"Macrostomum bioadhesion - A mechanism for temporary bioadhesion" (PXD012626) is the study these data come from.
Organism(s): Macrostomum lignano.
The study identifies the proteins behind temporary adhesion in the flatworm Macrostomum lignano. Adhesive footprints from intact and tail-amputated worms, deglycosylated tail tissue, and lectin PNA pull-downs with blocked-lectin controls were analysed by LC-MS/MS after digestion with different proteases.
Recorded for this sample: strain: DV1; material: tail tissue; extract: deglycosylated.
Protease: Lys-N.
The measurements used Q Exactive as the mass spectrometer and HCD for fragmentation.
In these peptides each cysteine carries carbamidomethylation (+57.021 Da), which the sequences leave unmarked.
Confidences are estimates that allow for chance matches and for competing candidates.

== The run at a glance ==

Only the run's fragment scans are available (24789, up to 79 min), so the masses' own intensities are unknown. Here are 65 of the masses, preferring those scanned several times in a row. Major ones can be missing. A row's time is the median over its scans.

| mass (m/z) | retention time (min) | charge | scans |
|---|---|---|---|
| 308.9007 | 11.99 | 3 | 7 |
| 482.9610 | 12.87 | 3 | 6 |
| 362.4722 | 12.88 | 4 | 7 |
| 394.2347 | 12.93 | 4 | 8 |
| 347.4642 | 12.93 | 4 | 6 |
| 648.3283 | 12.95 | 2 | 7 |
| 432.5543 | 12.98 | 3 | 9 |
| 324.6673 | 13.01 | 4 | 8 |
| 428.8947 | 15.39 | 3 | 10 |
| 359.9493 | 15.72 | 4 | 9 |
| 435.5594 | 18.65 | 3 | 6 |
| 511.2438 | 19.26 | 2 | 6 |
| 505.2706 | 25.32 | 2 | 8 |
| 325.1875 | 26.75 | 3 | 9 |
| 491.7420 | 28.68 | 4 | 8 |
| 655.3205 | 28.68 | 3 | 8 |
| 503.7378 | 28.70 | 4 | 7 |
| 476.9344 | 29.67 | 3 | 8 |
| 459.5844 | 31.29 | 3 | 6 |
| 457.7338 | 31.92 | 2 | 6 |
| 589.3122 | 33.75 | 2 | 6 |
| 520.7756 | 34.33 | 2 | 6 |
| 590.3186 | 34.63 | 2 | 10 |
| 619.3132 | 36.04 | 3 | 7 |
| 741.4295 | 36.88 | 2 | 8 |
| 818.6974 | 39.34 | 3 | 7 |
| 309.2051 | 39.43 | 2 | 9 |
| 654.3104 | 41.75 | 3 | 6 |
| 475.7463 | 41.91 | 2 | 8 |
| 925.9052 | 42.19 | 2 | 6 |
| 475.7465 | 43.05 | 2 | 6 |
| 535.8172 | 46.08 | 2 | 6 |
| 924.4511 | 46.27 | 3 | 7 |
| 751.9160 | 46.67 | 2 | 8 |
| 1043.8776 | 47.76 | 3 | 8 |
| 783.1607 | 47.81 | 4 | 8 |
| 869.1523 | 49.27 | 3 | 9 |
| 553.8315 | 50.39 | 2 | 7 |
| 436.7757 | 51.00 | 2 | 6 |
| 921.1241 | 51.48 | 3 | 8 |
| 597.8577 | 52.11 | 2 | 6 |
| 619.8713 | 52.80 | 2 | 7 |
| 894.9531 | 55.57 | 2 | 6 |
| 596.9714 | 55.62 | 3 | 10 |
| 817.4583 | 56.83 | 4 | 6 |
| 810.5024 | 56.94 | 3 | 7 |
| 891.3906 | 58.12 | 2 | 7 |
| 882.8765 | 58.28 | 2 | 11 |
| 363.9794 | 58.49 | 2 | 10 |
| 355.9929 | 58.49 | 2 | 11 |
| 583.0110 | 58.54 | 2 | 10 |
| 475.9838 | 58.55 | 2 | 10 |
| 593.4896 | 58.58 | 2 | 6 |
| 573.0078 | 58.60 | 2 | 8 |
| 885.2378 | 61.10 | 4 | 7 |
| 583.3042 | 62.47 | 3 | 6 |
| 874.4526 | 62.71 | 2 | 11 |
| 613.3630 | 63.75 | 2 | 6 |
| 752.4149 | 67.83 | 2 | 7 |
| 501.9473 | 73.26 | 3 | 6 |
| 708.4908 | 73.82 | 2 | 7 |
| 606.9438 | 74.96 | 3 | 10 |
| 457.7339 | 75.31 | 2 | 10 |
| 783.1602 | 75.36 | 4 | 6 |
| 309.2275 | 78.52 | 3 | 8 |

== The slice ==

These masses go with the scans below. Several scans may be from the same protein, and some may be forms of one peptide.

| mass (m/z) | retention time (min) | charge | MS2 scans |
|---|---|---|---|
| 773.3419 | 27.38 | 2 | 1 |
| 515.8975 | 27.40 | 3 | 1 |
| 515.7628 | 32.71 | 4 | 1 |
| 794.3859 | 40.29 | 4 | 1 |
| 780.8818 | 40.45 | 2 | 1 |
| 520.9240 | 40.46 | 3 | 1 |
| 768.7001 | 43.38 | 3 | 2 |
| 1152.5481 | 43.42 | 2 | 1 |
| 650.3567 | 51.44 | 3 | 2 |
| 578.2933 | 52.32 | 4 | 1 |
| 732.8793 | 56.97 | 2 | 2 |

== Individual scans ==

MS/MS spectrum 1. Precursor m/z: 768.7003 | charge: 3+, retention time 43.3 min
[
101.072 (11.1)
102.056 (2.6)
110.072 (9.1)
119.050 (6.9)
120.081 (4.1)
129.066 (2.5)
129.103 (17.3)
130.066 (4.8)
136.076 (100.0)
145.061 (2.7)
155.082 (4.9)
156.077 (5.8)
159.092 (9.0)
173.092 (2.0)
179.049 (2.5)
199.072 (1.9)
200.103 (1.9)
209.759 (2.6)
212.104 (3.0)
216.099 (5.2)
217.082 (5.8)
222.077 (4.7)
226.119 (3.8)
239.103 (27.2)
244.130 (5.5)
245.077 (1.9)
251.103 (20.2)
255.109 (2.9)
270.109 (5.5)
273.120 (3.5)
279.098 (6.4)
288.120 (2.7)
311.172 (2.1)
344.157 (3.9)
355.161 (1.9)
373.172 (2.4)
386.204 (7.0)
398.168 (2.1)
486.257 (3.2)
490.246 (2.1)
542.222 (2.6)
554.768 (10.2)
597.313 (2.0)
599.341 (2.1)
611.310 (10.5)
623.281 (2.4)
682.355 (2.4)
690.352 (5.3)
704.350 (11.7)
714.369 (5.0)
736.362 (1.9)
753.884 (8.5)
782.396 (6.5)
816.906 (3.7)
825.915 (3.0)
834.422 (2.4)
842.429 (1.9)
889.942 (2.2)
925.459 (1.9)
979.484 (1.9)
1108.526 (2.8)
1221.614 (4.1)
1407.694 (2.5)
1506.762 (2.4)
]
Hits:
1. KDEILDQHELWVGSQATDYG, very strong
Interpreted peaks:
immonium Q	101.072
immonium E	102.056
immonium H	110.072
immonium Y	136.076
int GS	145.061
int AT-H2O	155.082
immonium W	159.092
int AT	173.092
int TD-H2O	199.072
int QA	200.103
int SQ	216.099
int TD	217.082
b2-H2O	226.119
y2	239.103
b2	244.130
int DE	245.077
int DY-CO	251.103
int GSQ-H2O	255.109
int ATD-H2O	270.109
int GSQ	273.120
int DY	279.098
int ATD	288.120
int GSQA	344.157
b3-H2O	355.161
b3	373.172
b4	486.257
b8++	490.246
b9++	554.768
b5	599.341
b10++	611.310
b11++	704.350
b6	714.369
b12++	753.884
b13++	782.396
b14-H2O++	816.906
b14++	825.915
b7	842.429
b15++	889.942
b16++	925.459
b8	979.484
b9	1108.526
b10	1221.614
b11	1407.694
b12	1506.762

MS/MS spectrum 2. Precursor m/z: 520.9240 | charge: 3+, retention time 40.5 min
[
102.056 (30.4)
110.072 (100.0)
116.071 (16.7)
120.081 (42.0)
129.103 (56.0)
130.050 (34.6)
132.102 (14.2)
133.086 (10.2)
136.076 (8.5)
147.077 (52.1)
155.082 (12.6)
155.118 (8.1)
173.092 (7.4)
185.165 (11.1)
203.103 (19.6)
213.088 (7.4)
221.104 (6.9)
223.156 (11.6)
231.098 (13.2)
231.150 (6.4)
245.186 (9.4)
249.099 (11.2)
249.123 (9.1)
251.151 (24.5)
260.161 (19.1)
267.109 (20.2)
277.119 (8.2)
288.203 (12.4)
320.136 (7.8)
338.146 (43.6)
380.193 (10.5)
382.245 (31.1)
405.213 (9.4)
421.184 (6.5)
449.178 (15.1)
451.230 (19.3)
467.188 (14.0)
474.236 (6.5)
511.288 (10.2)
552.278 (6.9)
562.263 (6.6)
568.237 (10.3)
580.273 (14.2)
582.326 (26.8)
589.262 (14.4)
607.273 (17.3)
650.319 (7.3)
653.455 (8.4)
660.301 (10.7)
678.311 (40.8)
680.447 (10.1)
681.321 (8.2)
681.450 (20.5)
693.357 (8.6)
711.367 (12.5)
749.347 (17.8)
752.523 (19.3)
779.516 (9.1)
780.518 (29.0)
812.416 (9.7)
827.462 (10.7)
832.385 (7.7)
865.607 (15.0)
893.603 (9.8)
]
Hits:
1. KFEDSAATEAEHLI, very strong
Interpreted peaks:
immonium E	102.056
immonium H	110.072
immonium F	120.081
y1	132.102
y2	245.186
int AEH-H2O	320.136
int AEH	338.146
int EHL	380.193
y3	382.245
b3	405.213
int AEHL	451.230
int EAEH	467.188
y4	511.288
y5	582.326
b5-H2O	589.262
b5	607.273
a6	650.319
b6-H2O	660.301
b6	678.311
y6-H2O	693.357
y6	711.367
b7	749.347
y7	812.416
b8-H2O	832.385

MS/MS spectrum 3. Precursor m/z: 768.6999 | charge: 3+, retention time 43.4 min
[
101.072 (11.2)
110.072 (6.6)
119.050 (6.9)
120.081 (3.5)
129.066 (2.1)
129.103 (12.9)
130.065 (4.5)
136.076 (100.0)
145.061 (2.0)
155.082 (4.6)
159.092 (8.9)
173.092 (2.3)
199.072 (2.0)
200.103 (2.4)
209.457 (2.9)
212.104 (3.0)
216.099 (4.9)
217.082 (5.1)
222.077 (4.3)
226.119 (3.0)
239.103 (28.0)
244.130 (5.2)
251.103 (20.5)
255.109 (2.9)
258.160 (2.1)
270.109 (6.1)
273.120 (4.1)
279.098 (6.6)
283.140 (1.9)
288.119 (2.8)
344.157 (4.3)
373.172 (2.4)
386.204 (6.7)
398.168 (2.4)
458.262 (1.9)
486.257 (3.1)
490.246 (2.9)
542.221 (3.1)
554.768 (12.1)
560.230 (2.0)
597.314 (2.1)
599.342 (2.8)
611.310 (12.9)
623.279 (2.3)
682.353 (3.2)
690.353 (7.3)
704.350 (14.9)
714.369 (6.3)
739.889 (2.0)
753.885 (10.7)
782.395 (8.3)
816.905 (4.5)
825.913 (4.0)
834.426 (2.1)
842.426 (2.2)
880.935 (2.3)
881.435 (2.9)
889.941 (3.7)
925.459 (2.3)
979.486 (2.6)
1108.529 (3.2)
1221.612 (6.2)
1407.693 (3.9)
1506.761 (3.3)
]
The same precursor as scan 1 and at about the same time. Recurring here: that scan's b11++, b12, b12++, b13++, b14++, b15++, b16++ and y2.
Hits:
1. KDEILDQHELWVGSQATDYG, very strong
Interpreted peaks:
immonium Q	101.072
immonium H	110.072
immonium Y	136.076
int GS	145.061
int AT-H2O	155.082
immonium W	159.092
int AT	173.092
int TD-H2O	199.072
int QA	200.103
int SQ	216.099
int TD	217.082
b2-H2O	226.119
y2	239.103
b2	244.130
int DY-CO	251.103
int GSQ-H2O	255.109
int ATD-H2O	270.109
int GSQ	273.120
int DY	279.098
int ATD	288.119
int GSQA	344.157
b3	373.172
a4	458.262
b4	486.257
b8++	490.246
b9++	554.768
b5	599.342
b10++	611.310
b11++	704.350
b6	714.369
b12++	753.885
b13++	782.395
b14-H2O++	816.905
b14++	825.913
b7	842.426
b15-H2O++	880.935
b15-NH3++	881.435
b15++	889.941
b16++	925.459
b8	979.486
b9	1108.529
b10	1221.612
b11	1407.693
b12	1506.761

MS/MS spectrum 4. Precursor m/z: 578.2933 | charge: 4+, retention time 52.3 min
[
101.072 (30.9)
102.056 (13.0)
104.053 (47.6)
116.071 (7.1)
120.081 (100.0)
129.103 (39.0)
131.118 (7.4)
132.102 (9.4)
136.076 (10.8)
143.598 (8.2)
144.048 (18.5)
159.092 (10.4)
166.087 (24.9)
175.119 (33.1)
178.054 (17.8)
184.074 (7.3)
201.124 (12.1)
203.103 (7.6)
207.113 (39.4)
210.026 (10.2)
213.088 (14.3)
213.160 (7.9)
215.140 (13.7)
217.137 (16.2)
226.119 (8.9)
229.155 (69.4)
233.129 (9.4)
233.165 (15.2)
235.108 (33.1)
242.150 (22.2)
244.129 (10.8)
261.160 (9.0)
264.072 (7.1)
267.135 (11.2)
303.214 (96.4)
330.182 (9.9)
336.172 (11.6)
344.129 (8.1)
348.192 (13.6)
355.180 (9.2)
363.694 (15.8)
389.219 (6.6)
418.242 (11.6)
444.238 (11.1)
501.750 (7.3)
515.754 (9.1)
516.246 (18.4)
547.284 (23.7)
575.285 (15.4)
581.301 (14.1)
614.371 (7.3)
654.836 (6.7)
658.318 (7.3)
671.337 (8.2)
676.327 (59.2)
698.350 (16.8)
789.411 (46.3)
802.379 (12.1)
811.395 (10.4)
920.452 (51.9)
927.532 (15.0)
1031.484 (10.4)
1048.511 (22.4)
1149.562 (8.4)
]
Hits:
1. KDKSPDMLSFLQMLEEDKR, very strong
Interpreted peaks:
immonium Q	101.072
immonium E	102.056
immonium M	104.053
immonium F	120.081
y2-NH3++	143.598
y1	175.119
int LS	201.124
int SF-CO	207.113
int PD	213.088
b2-H2O	226.119
int FL-CO	233.165
int SF	235.108
int LQ	242.150
b2	244.129
int FL	261.160
y2	303.214
int LSF-H2O	330.182
b6++	336.172
int PDM	344.129
int LSF	348.192
int FLQ	389.219
y3	418.242
b9++	501.750
y8-H2O++	515.754
y8-NH3++	516.246
y4	547.284
b10++	575.285
y9++	581.301
y10++	654.836
y5-H2O	658.318
b6	671.337
y5	676.327
y11++	698.350
y6	789.411
b7	802.379
y7	920.452
y8-NH3	1031.484
y8	1048.511
b10	1149.562

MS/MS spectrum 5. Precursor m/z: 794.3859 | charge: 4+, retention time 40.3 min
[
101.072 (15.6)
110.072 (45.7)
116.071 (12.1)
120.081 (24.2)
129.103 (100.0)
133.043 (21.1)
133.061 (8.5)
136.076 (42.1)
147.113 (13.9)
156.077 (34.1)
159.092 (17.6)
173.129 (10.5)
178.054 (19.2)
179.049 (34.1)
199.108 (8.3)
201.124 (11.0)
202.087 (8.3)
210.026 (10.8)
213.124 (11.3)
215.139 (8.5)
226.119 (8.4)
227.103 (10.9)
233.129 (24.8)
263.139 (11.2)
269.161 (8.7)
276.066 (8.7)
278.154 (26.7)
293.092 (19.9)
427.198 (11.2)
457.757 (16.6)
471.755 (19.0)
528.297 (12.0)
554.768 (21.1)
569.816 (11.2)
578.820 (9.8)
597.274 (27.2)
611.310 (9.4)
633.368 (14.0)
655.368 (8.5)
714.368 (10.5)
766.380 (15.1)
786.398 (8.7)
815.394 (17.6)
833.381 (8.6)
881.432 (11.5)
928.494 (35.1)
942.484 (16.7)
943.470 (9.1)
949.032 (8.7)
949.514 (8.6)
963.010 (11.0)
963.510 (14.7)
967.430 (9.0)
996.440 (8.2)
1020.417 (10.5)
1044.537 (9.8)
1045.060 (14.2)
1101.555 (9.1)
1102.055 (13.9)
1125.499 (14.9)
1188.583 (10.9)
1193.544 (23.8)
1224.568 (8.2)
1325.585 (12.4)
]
Hits:
1. KDEILDQHELWVGSQATDYGKHLDDMK selected as M+3, strong
Interpreted peaks:
immonium Q	101.072
immonium H	110.072
y1-H2O	129.103
immonium Y	136.076
y1	147.113
immonium W	159.092
b2-H2O	226.119
b2-NH3	227.103
y2	278.154
b9++	554.768
b10++	611.310
b6	714.368
y15++	833.381
b15-NH3++	881.432
y8	943.470

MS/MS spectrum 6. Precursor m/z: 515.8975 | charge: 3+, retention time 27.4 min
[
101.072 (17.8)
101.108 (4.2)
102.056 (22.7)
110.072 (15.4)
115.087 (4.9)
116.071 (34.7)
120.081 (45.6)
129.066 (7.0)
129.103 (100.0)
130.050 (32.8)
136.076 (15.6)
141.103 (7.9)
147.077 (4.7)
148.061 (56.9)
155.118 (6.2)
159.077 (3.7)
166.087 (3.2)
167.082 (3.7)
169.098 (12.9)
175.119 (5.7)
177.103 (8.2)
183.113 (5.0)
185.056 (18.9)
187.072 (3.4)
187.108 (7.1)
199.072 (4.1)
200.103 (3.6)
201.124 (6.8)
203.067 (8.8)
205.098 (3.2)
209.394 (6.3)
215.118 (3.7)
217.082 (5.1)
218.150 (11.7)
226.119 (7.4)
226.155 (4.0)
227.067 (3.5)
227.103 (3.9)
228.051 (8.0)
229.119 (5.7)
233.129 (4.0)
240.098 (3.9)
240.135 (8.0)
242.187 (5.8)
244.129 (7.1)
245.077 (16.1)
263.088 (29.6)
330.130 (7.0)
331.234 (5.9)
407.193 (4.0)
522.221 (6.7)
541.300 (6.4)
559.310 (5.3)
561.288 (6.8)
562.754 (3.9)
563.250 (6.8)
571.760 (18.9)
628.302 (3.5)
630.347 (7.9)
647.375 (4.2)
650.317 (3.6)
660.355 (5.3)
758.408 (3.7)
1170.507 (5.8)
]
Hits:
1. KDYDKNSDGFIDE, very strong
Interpreted peaks:
a1	101.108
immonium E	102.056
immonium F	120.081
y1-H2O	130.050
immonium Y	136.076
y1	148.061
b2-H2O	226.119
b2-NH3	227.103
b2	244.129
y2-H2O	245.077
y2	263.088
b3	407.193
b4	522.221
b5	650.317
b10	1170.507

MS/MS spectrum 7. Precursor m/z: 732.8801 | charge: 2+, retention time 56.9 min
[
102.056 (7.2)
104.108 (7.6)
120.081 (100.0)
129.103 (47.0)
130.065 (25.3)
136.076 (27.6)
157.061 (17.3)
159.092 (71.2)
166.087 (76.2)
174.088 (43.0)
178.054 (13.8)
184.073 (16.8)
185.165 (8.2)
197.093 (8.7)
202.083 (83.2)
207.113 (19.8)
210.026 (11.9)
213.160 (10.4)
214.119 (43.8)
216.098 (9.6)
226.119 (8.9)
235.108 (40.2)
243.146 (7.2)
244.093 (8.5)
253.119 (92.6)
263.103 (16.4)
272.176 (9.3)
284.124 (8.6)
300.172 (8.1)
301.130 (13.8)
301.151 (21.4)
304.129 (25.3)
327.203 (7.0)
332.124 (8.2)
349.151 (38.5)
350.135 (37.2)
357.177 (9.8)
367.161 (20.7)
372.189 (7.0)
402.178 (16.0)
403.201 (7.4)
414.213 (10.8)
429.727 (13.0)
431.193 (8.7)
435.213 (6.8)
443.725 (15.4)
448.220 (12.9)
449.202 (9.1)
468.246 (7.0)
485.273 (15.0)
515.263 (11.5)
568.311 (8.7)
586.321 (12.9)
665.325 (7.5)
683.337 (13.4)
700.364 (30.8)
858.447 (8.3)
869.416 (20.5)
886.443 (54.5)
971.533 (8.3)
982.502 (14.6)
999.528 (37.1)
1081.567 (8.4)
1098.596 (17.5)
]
Hits:
1. KNELTNWIVNSF, very strong
Interpreted peaks:
immonium E	102.056
immonium F	120.081
immonium W	159.092
y1	166.087
int NS-CO	174.088
int NS-H2O	184.073
int IV-CO	185.165
int NS	202.083
int IV	213.160
int VN	214.119
int TN	216.098
b2-NH3	226.119
y2-H2O	235.108
b2	243.146
int NE	244.093
y2	253.119
int WI-CO	272.176
int WI	300.172
int NW	301.130
int VNS	301.151
int IVN	327.203
y3-H2O	349.151
y3-NH3	350.135
int NEL	357.177
y3	367.161
b3	372.189
int TNW	402.178
int NWI	414.213
b7-NH3++	435.213
b7++	443.725
y4-H2O	448.220
y4-NH3	449.202
b4-NH3	468.246
b4	485.273
int LTNW	515.263
b5-H2O	568.311
b5	586.321
b6-NH3	683.337
b6	700.364
a7	858.447
b7-NH3	869.416
b7	886.443
a8	971.533
b8-NH3	982.502
b8	999.528
b9-NH3	1081.567
b9	1098.596

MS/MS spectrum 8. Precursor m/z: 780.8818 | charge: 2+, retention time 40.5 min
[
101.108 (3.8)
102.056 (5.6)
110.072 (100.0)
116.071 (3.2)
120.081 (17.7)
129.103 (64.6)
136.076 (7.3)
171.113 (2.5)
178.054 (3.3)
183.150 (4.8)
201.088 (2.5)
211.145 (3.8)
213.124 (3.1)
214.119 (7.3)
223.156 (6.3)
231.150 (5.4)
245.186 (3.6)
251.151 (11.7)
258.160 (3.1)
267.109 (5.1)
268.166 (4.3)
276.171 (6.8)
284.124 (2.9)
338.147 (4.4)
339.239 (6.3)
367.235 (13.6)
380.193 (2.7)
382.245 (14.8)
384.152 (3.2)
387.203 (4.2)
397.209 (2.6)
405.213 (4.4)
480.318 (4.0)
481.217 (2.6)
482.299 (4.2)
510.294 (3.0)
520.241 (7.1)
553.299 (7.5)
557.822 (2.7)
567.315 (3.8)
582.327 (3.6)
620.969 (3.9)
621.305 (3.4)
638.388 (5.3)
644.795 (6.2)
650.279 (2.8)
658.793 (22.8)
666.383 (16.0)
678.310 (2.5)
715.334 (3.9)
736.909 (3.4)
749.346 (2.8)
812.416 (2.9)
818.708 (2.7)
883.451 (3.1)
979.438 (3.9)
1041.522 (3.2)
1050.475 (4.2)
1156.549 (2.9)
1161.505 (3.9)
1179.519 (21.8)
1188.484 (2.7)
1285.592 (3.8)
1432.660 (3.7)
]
Same neutral mass as scan 2, at another charge and at about the same time. Shared peaks include scan 2's b3, b6, b7, y2, y3, y5 and y7.
Hits:
1. KFEDSAATEAEHLI, very strong
Interpreted peaks:
a1	101.108
immonium E	102.056
immonium H	110.072
immonium F	120.081
int EA	201.088
int HL-CO	223.156
y2	245.186
int HL	251.151
b2-H2O	258.160
int EH	267.109
b2	276.171
int AEH	338.147
int EHL	380.193
y3	382.245
b3-H2O	387.203
b3	405.213
b9-H2O++	481.217
b4	520.241
y5	582.327
b12-NH3++	650.279
b12++	658.793
b6	678.310
b13++	715.334
b7	749.346
y7	812.416
y8	883.451
b9	979.438
y10	1041.522
b10	1050.475
y11	1156.549
b11-H2O	1161.505
b11	1179.519
y12	1285.592
y13	1432.660

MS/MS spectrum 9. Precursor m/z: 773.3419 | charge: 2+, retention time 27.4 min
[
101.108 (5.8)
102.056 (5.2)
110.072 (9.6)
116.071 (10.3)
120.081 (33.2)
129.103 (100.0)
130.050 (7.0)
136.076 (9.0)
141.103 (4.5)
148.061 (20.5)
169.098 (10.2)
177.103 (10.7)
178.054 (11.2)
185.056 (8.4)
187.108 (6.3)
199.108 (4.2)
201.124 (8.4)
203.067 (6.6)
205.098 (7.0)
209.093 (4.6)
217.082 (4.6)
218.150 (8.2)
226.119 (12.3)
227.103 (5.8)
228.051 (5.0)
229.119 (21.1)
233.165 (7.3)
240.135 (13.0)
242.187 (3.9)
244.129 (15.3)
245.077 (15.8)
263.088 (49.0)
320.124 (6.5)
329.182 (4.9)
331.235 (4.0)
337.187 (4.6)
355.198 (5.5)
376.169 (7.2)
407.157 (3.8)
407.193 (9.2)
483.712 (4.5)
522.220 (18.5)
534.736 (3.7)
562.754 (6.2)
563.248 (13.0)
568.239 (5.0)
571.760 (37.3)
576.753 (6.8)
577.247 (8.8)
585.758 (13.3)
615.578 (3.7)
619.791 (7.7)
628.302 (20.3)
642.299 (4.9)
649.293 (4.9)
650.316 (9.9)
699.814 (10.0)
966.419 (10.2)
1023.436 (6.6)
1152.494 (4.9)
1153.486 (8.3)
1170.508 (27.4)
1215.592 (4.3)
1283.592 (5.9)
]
Same neutral mass as scan 6, at another charge and at about the same time. Recurring here: that scan's b2, b3, b4, b5, b10, y1 and y2.
Hits:
1. KDYDKNSDGFIDE, very strong
Interpreted peaks:
a1	101.108
immonium E	102.056
immonium F	120.081
y1-H2O	130.050
immonium Y	136.076
y1	148.061
int GF-CO	177.103
int SD-H2O	185.056
int ID-CO	201.124
int SD	203.067
int GF	205.098
b2-H2O	226.119
b2-NH3	227.103
int ID	229.119
b2	244.129
y2-H2O	245.077
y2	263.088
int DGF	320.124
y3	376.169
int SDGF	407.157
b3	407.193
b8++	483.712
b4	522.220
b10-H2O++	576.753
b10-NH3++	577.247
b10++	585.758
b11++	642.299
b5	650.316
b12++	699.814
b8	966.419
b9	1023.436
b10-H2O	1152.494
b10-NH3	1153.486
b10	1170.508
b11	1283.592

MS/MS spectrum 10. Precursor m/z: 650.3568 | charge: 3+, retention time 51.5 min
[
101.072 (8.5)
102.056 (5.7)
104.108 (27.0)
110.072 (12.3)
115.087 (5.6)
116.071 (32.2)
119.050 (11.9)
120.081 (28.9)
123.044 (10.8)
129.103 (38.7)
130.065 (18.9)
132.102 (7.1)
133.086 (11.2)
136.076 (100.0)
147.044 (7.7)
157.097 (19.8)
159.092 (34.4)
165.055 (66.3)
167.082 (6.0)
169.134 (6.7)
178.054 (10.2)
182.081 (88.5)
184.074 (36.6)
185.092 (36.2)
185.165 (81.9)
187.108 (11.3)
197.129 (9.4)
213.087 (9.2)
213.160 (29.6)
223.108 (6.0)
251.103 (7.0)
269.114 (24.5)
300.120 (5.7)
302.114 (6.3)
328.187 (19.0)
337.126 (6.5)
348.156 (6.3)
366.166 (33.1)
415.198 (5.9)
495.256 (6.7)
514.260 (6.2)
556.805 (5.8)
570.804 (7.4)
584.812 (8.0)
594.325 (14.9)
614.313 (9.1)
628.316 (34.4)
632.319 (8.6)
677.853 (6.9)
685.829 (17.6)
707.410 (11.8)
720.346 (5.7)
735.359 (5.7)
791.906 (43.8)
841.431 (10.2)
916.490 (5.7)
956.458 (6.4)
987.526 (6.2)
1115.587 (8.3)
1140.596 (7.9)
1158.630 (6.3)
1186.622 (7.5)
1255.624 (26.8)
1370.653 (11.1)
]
Hits:
1. KIDKNELTNWIVNSFK, weak
Interpreted peaks:
immonium E	102.056
immonium F	120.081
y1-H2O	129.103
immonium W	159.092
y4	495.256
y5	594.325
y6	707.410

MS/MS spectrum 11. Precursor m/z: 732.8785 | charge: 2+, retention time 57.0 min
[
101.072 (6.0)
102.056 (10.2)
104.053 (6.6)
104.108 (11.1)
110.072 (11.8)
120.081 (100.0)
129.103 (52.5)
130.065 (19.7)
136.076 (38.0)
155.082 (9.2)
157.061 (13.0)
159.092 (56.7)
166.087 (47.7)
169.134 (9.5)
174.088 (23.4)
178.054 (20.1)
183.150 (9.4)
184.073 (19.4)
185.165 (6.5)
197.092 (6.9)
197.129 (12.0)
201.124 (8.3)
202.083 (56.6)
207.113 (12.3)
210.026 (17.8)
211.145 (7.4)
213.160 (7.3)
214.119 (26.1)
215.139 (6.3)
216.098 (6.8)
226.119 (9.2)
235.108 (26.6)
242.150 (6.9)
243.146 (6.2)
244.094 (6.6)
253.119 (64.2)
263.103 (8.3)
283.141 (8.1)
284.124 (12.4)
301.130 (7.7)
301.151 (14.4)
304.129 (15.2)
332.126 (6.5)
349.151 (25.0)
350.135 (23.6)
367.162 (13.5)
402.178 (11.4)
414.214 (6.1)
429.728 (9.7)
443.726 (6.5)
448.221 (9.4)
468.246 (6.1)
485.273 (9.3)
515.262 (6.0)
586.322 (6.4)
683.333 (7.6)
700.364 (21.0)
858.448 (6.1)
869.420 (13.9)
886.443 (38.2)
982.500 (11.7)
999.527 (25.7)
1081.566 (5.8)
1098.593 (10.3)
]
Same precursor as scan 7 and at about the same time. The peaks in common include scan 7's b6, b7, b7++, b8, b9, y1, y2 and y3.
Hits:
1. KNELTNWIVNSF, very strong
Interpreted peaks:
immonium E	102.056
immonium F	120.081
immonium W	159.092
y1	166.087
int NS-CO	174.088
int NS-H2O	184.073
int IV-CO	185.165
int LT-H2O	197.129
int NS	202.083
int IV	213.160
int VN	214.119
int LT	215.139
int TN	216.098
b2-NH3	226.119
y2-H2O	235.108
b2	243.146
int NE	244.094
y2	253.119
int VNS-H2O	283.141
int NW	301.130
int VNS	301.151
y3-H2O	349.151
y3-NH3	350.135
y3	367.162
int TNW	402.178
int NWI	414.214
b7++	443.726
y4-H2O	448.221
b4-NH3	468.246
b4	485.273
int LTNW	515.262
b5	586.322
b6-NH3	683.333
b6	700.364
a7	858.448
b7-NH3	869.420
b7	886.443
b8-NH3	982.500
b8	999.527
b9-NH3	1081.566
b9	1098.593

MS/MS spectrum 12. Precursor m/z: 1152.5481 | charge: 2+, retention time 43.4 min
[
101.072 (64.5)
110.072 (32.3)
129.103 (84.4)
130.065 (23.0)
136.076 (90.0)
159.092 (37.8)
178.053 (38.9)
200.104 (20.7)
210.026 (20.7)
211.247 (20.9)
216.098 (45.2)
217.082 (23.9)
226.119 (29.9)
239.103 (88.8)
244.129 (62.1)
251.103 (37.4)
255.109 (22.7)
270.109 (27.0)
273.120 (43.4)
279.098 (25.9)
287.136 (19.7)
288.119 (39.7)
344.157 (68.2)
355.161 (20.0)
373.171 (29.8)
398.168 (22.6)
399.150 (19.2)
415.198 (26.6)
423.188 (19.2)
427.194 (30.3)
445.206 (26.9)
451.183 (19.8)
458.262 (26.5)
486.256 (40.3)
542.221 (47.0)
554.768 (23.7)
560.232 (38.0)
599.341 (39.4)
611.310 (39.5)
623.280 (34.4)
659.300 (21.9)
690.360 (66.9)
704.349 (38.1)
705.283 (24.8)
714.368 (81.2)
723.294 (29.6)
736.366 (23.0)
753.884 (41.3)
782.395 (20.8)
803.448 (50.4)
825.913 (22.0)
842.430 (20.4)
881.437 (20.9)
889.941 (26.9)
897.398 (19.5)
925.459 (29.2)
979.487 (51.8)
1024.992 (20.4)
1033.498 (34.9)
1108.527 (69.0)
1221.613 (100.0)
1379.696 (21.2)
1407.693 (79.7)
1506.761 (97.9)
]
Same neutral mass as scan 1, at another charge and at about the same time. Shared peaks include that scan's b11++, b12, b12++, b13++, b14++, b15++, b16++ and y2.
Hits:
1. KDEILDQHELWVGSQATDYG, very strong
Interpreted peaks:
immonium Q	101.072
immonium H	110.072
immonium Y	136.076
immonium W	159.092
int QA	200.104
int SQ	216.098
int TD	217.082
b2-H2O	226.119
y2	239.103
b2	244.129
int DY-CO	251.103
int GSQ-H2O	255.109
int ATD-H2O	270.109
int GSQ	273.120
int DY	279.098
int SQA	287.136
int ATD	288.119
int GSQA	344.157
b3-H2O	355.161
b3	373.171
int ATDY	451.183
a4	458.262
b4	486.256
b5	599.341
b10++	611.310
b11++	704.349
b6	714.368
y7-H2O	723.294
b12++	753.884
b13++	782.395
b14++	825.913
b7	842.430
b15++	889.941
y9	897.398
b16++	925.459
b8	979.487
b18-NH3++	1024.992
b18++	1033.498
b9	1108.527
b10	1221.613
a11	1379.696
b11	1407.693
b12	1506.761

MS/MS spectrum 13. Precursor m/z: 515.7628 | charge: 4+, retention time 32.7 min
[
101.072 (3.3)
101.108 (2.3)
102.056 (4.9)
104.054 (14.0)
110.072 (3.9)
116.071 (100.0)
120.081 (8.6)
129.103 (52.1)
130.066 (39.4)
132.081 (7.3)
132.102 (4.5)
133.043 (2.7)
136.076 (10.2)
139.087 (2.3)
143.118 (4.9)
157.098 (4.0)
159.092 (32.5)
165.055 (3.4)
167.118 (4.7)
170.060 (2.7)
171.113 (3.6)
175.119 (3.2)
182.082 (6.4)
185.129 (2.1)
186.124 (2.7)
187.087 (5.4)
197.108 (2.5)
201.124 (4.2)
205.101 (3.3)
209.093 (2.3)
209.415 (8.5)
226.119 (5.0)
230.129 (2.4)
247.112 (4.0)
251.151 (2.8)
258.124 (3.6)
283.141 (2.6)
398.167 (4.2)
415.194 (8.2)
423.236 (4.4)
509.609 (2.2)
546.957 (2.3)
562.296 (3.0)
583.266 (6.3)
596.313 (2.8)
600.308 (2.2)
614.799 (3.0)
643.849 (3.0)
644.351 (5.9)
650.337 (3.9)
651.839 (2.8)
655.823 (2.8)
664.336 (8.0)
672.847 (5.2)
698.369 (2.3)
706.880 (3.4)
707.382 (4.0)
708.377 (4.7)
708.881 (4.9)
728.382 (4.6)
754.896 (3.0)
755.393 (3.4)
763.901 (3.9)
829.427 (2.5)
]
Hits:
1. KNGDGKLDRDEVKAWTMP, strong
Interpreted peaks:
a1	101.108
immonium E	102.056
immonium M	104.054
y1	116.071
immonium W	159.092
int GK	186.124
b2-NH3	226.119
int AW-CO	230.129
y2	247.112
int AW	258.124
b3-NH3	283.141
b4-NH3	398.167
b4	415.194
b14+++	509.609
b6	600.308
b11++	614.799
b12-NH3++	655.823
b12++	664.336
b13++	728.382
b14-H2O++	754.896
b14-NH3++	755.393
b14++	763.901

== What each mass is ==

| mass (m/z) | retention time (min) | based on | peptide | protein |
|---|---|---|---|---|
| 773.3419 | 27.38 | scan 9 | KDYDKNSDGFIDE | Reticulocalbin-3 (A0A267GP25) |
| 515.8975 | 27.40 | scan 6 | KDYDKNSDGFIDE | Reticulocalbin-3 (A0A267GP25) |
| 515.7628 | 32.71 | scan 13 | KNGDGKLDRDEVKAWTMP | Reticulocalbin-3 (A0A267GP25) |
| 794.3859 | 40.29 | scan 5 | KDEILDQHELWVGSQATDYGKHLDDMK selected as M+3 | Reticulocalbin-3 (A0A267GP25) |
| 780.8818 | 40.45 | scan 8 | KFEDSAATEAEHLI | Reticulocalbin-3 (A0A267GP25) |
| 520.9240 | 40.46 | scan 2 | KFEDSAATEAEHLI | Reticulocalbin-3 (A0A267GP25) |
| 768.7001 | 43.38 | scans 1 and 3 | KDEILDQHELWVGSQATDYG | Reticulocalbin-3 (A0A267GP25) |
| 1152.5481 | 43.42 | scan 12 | KDEILDQHELWVGSQATDYG | Reticulocalbin-3 (A0A267GP25) |
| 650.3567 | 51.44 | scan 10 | KIDKNELTNWIVNSFK (uncertain) | Reticulocalbin-3 (A0A267GP25), if the peptide is right |
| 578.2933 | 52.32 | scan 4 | KDKSPDMLSFLQMLEEDKR | Reticulocalbin-3 (A0A267GP25) |
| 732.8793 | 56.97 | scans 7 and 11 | KNELTNWIVNSF | Reticulocalbin-3 (A0A267GP25) |

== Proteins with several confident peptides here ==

- Scans 1, 2, 3, 4, 5, 6, 7, 8, 9, 11, 12 and 13: 7 peptides of Reticulocalbin-3 (BOX15_Mlig024316g1, A0A267GP25). These scans cover residues 94-105, 150-168, 208-220, 246-277 and 290-316 of its 320 residues. Scan 10 may belong here too.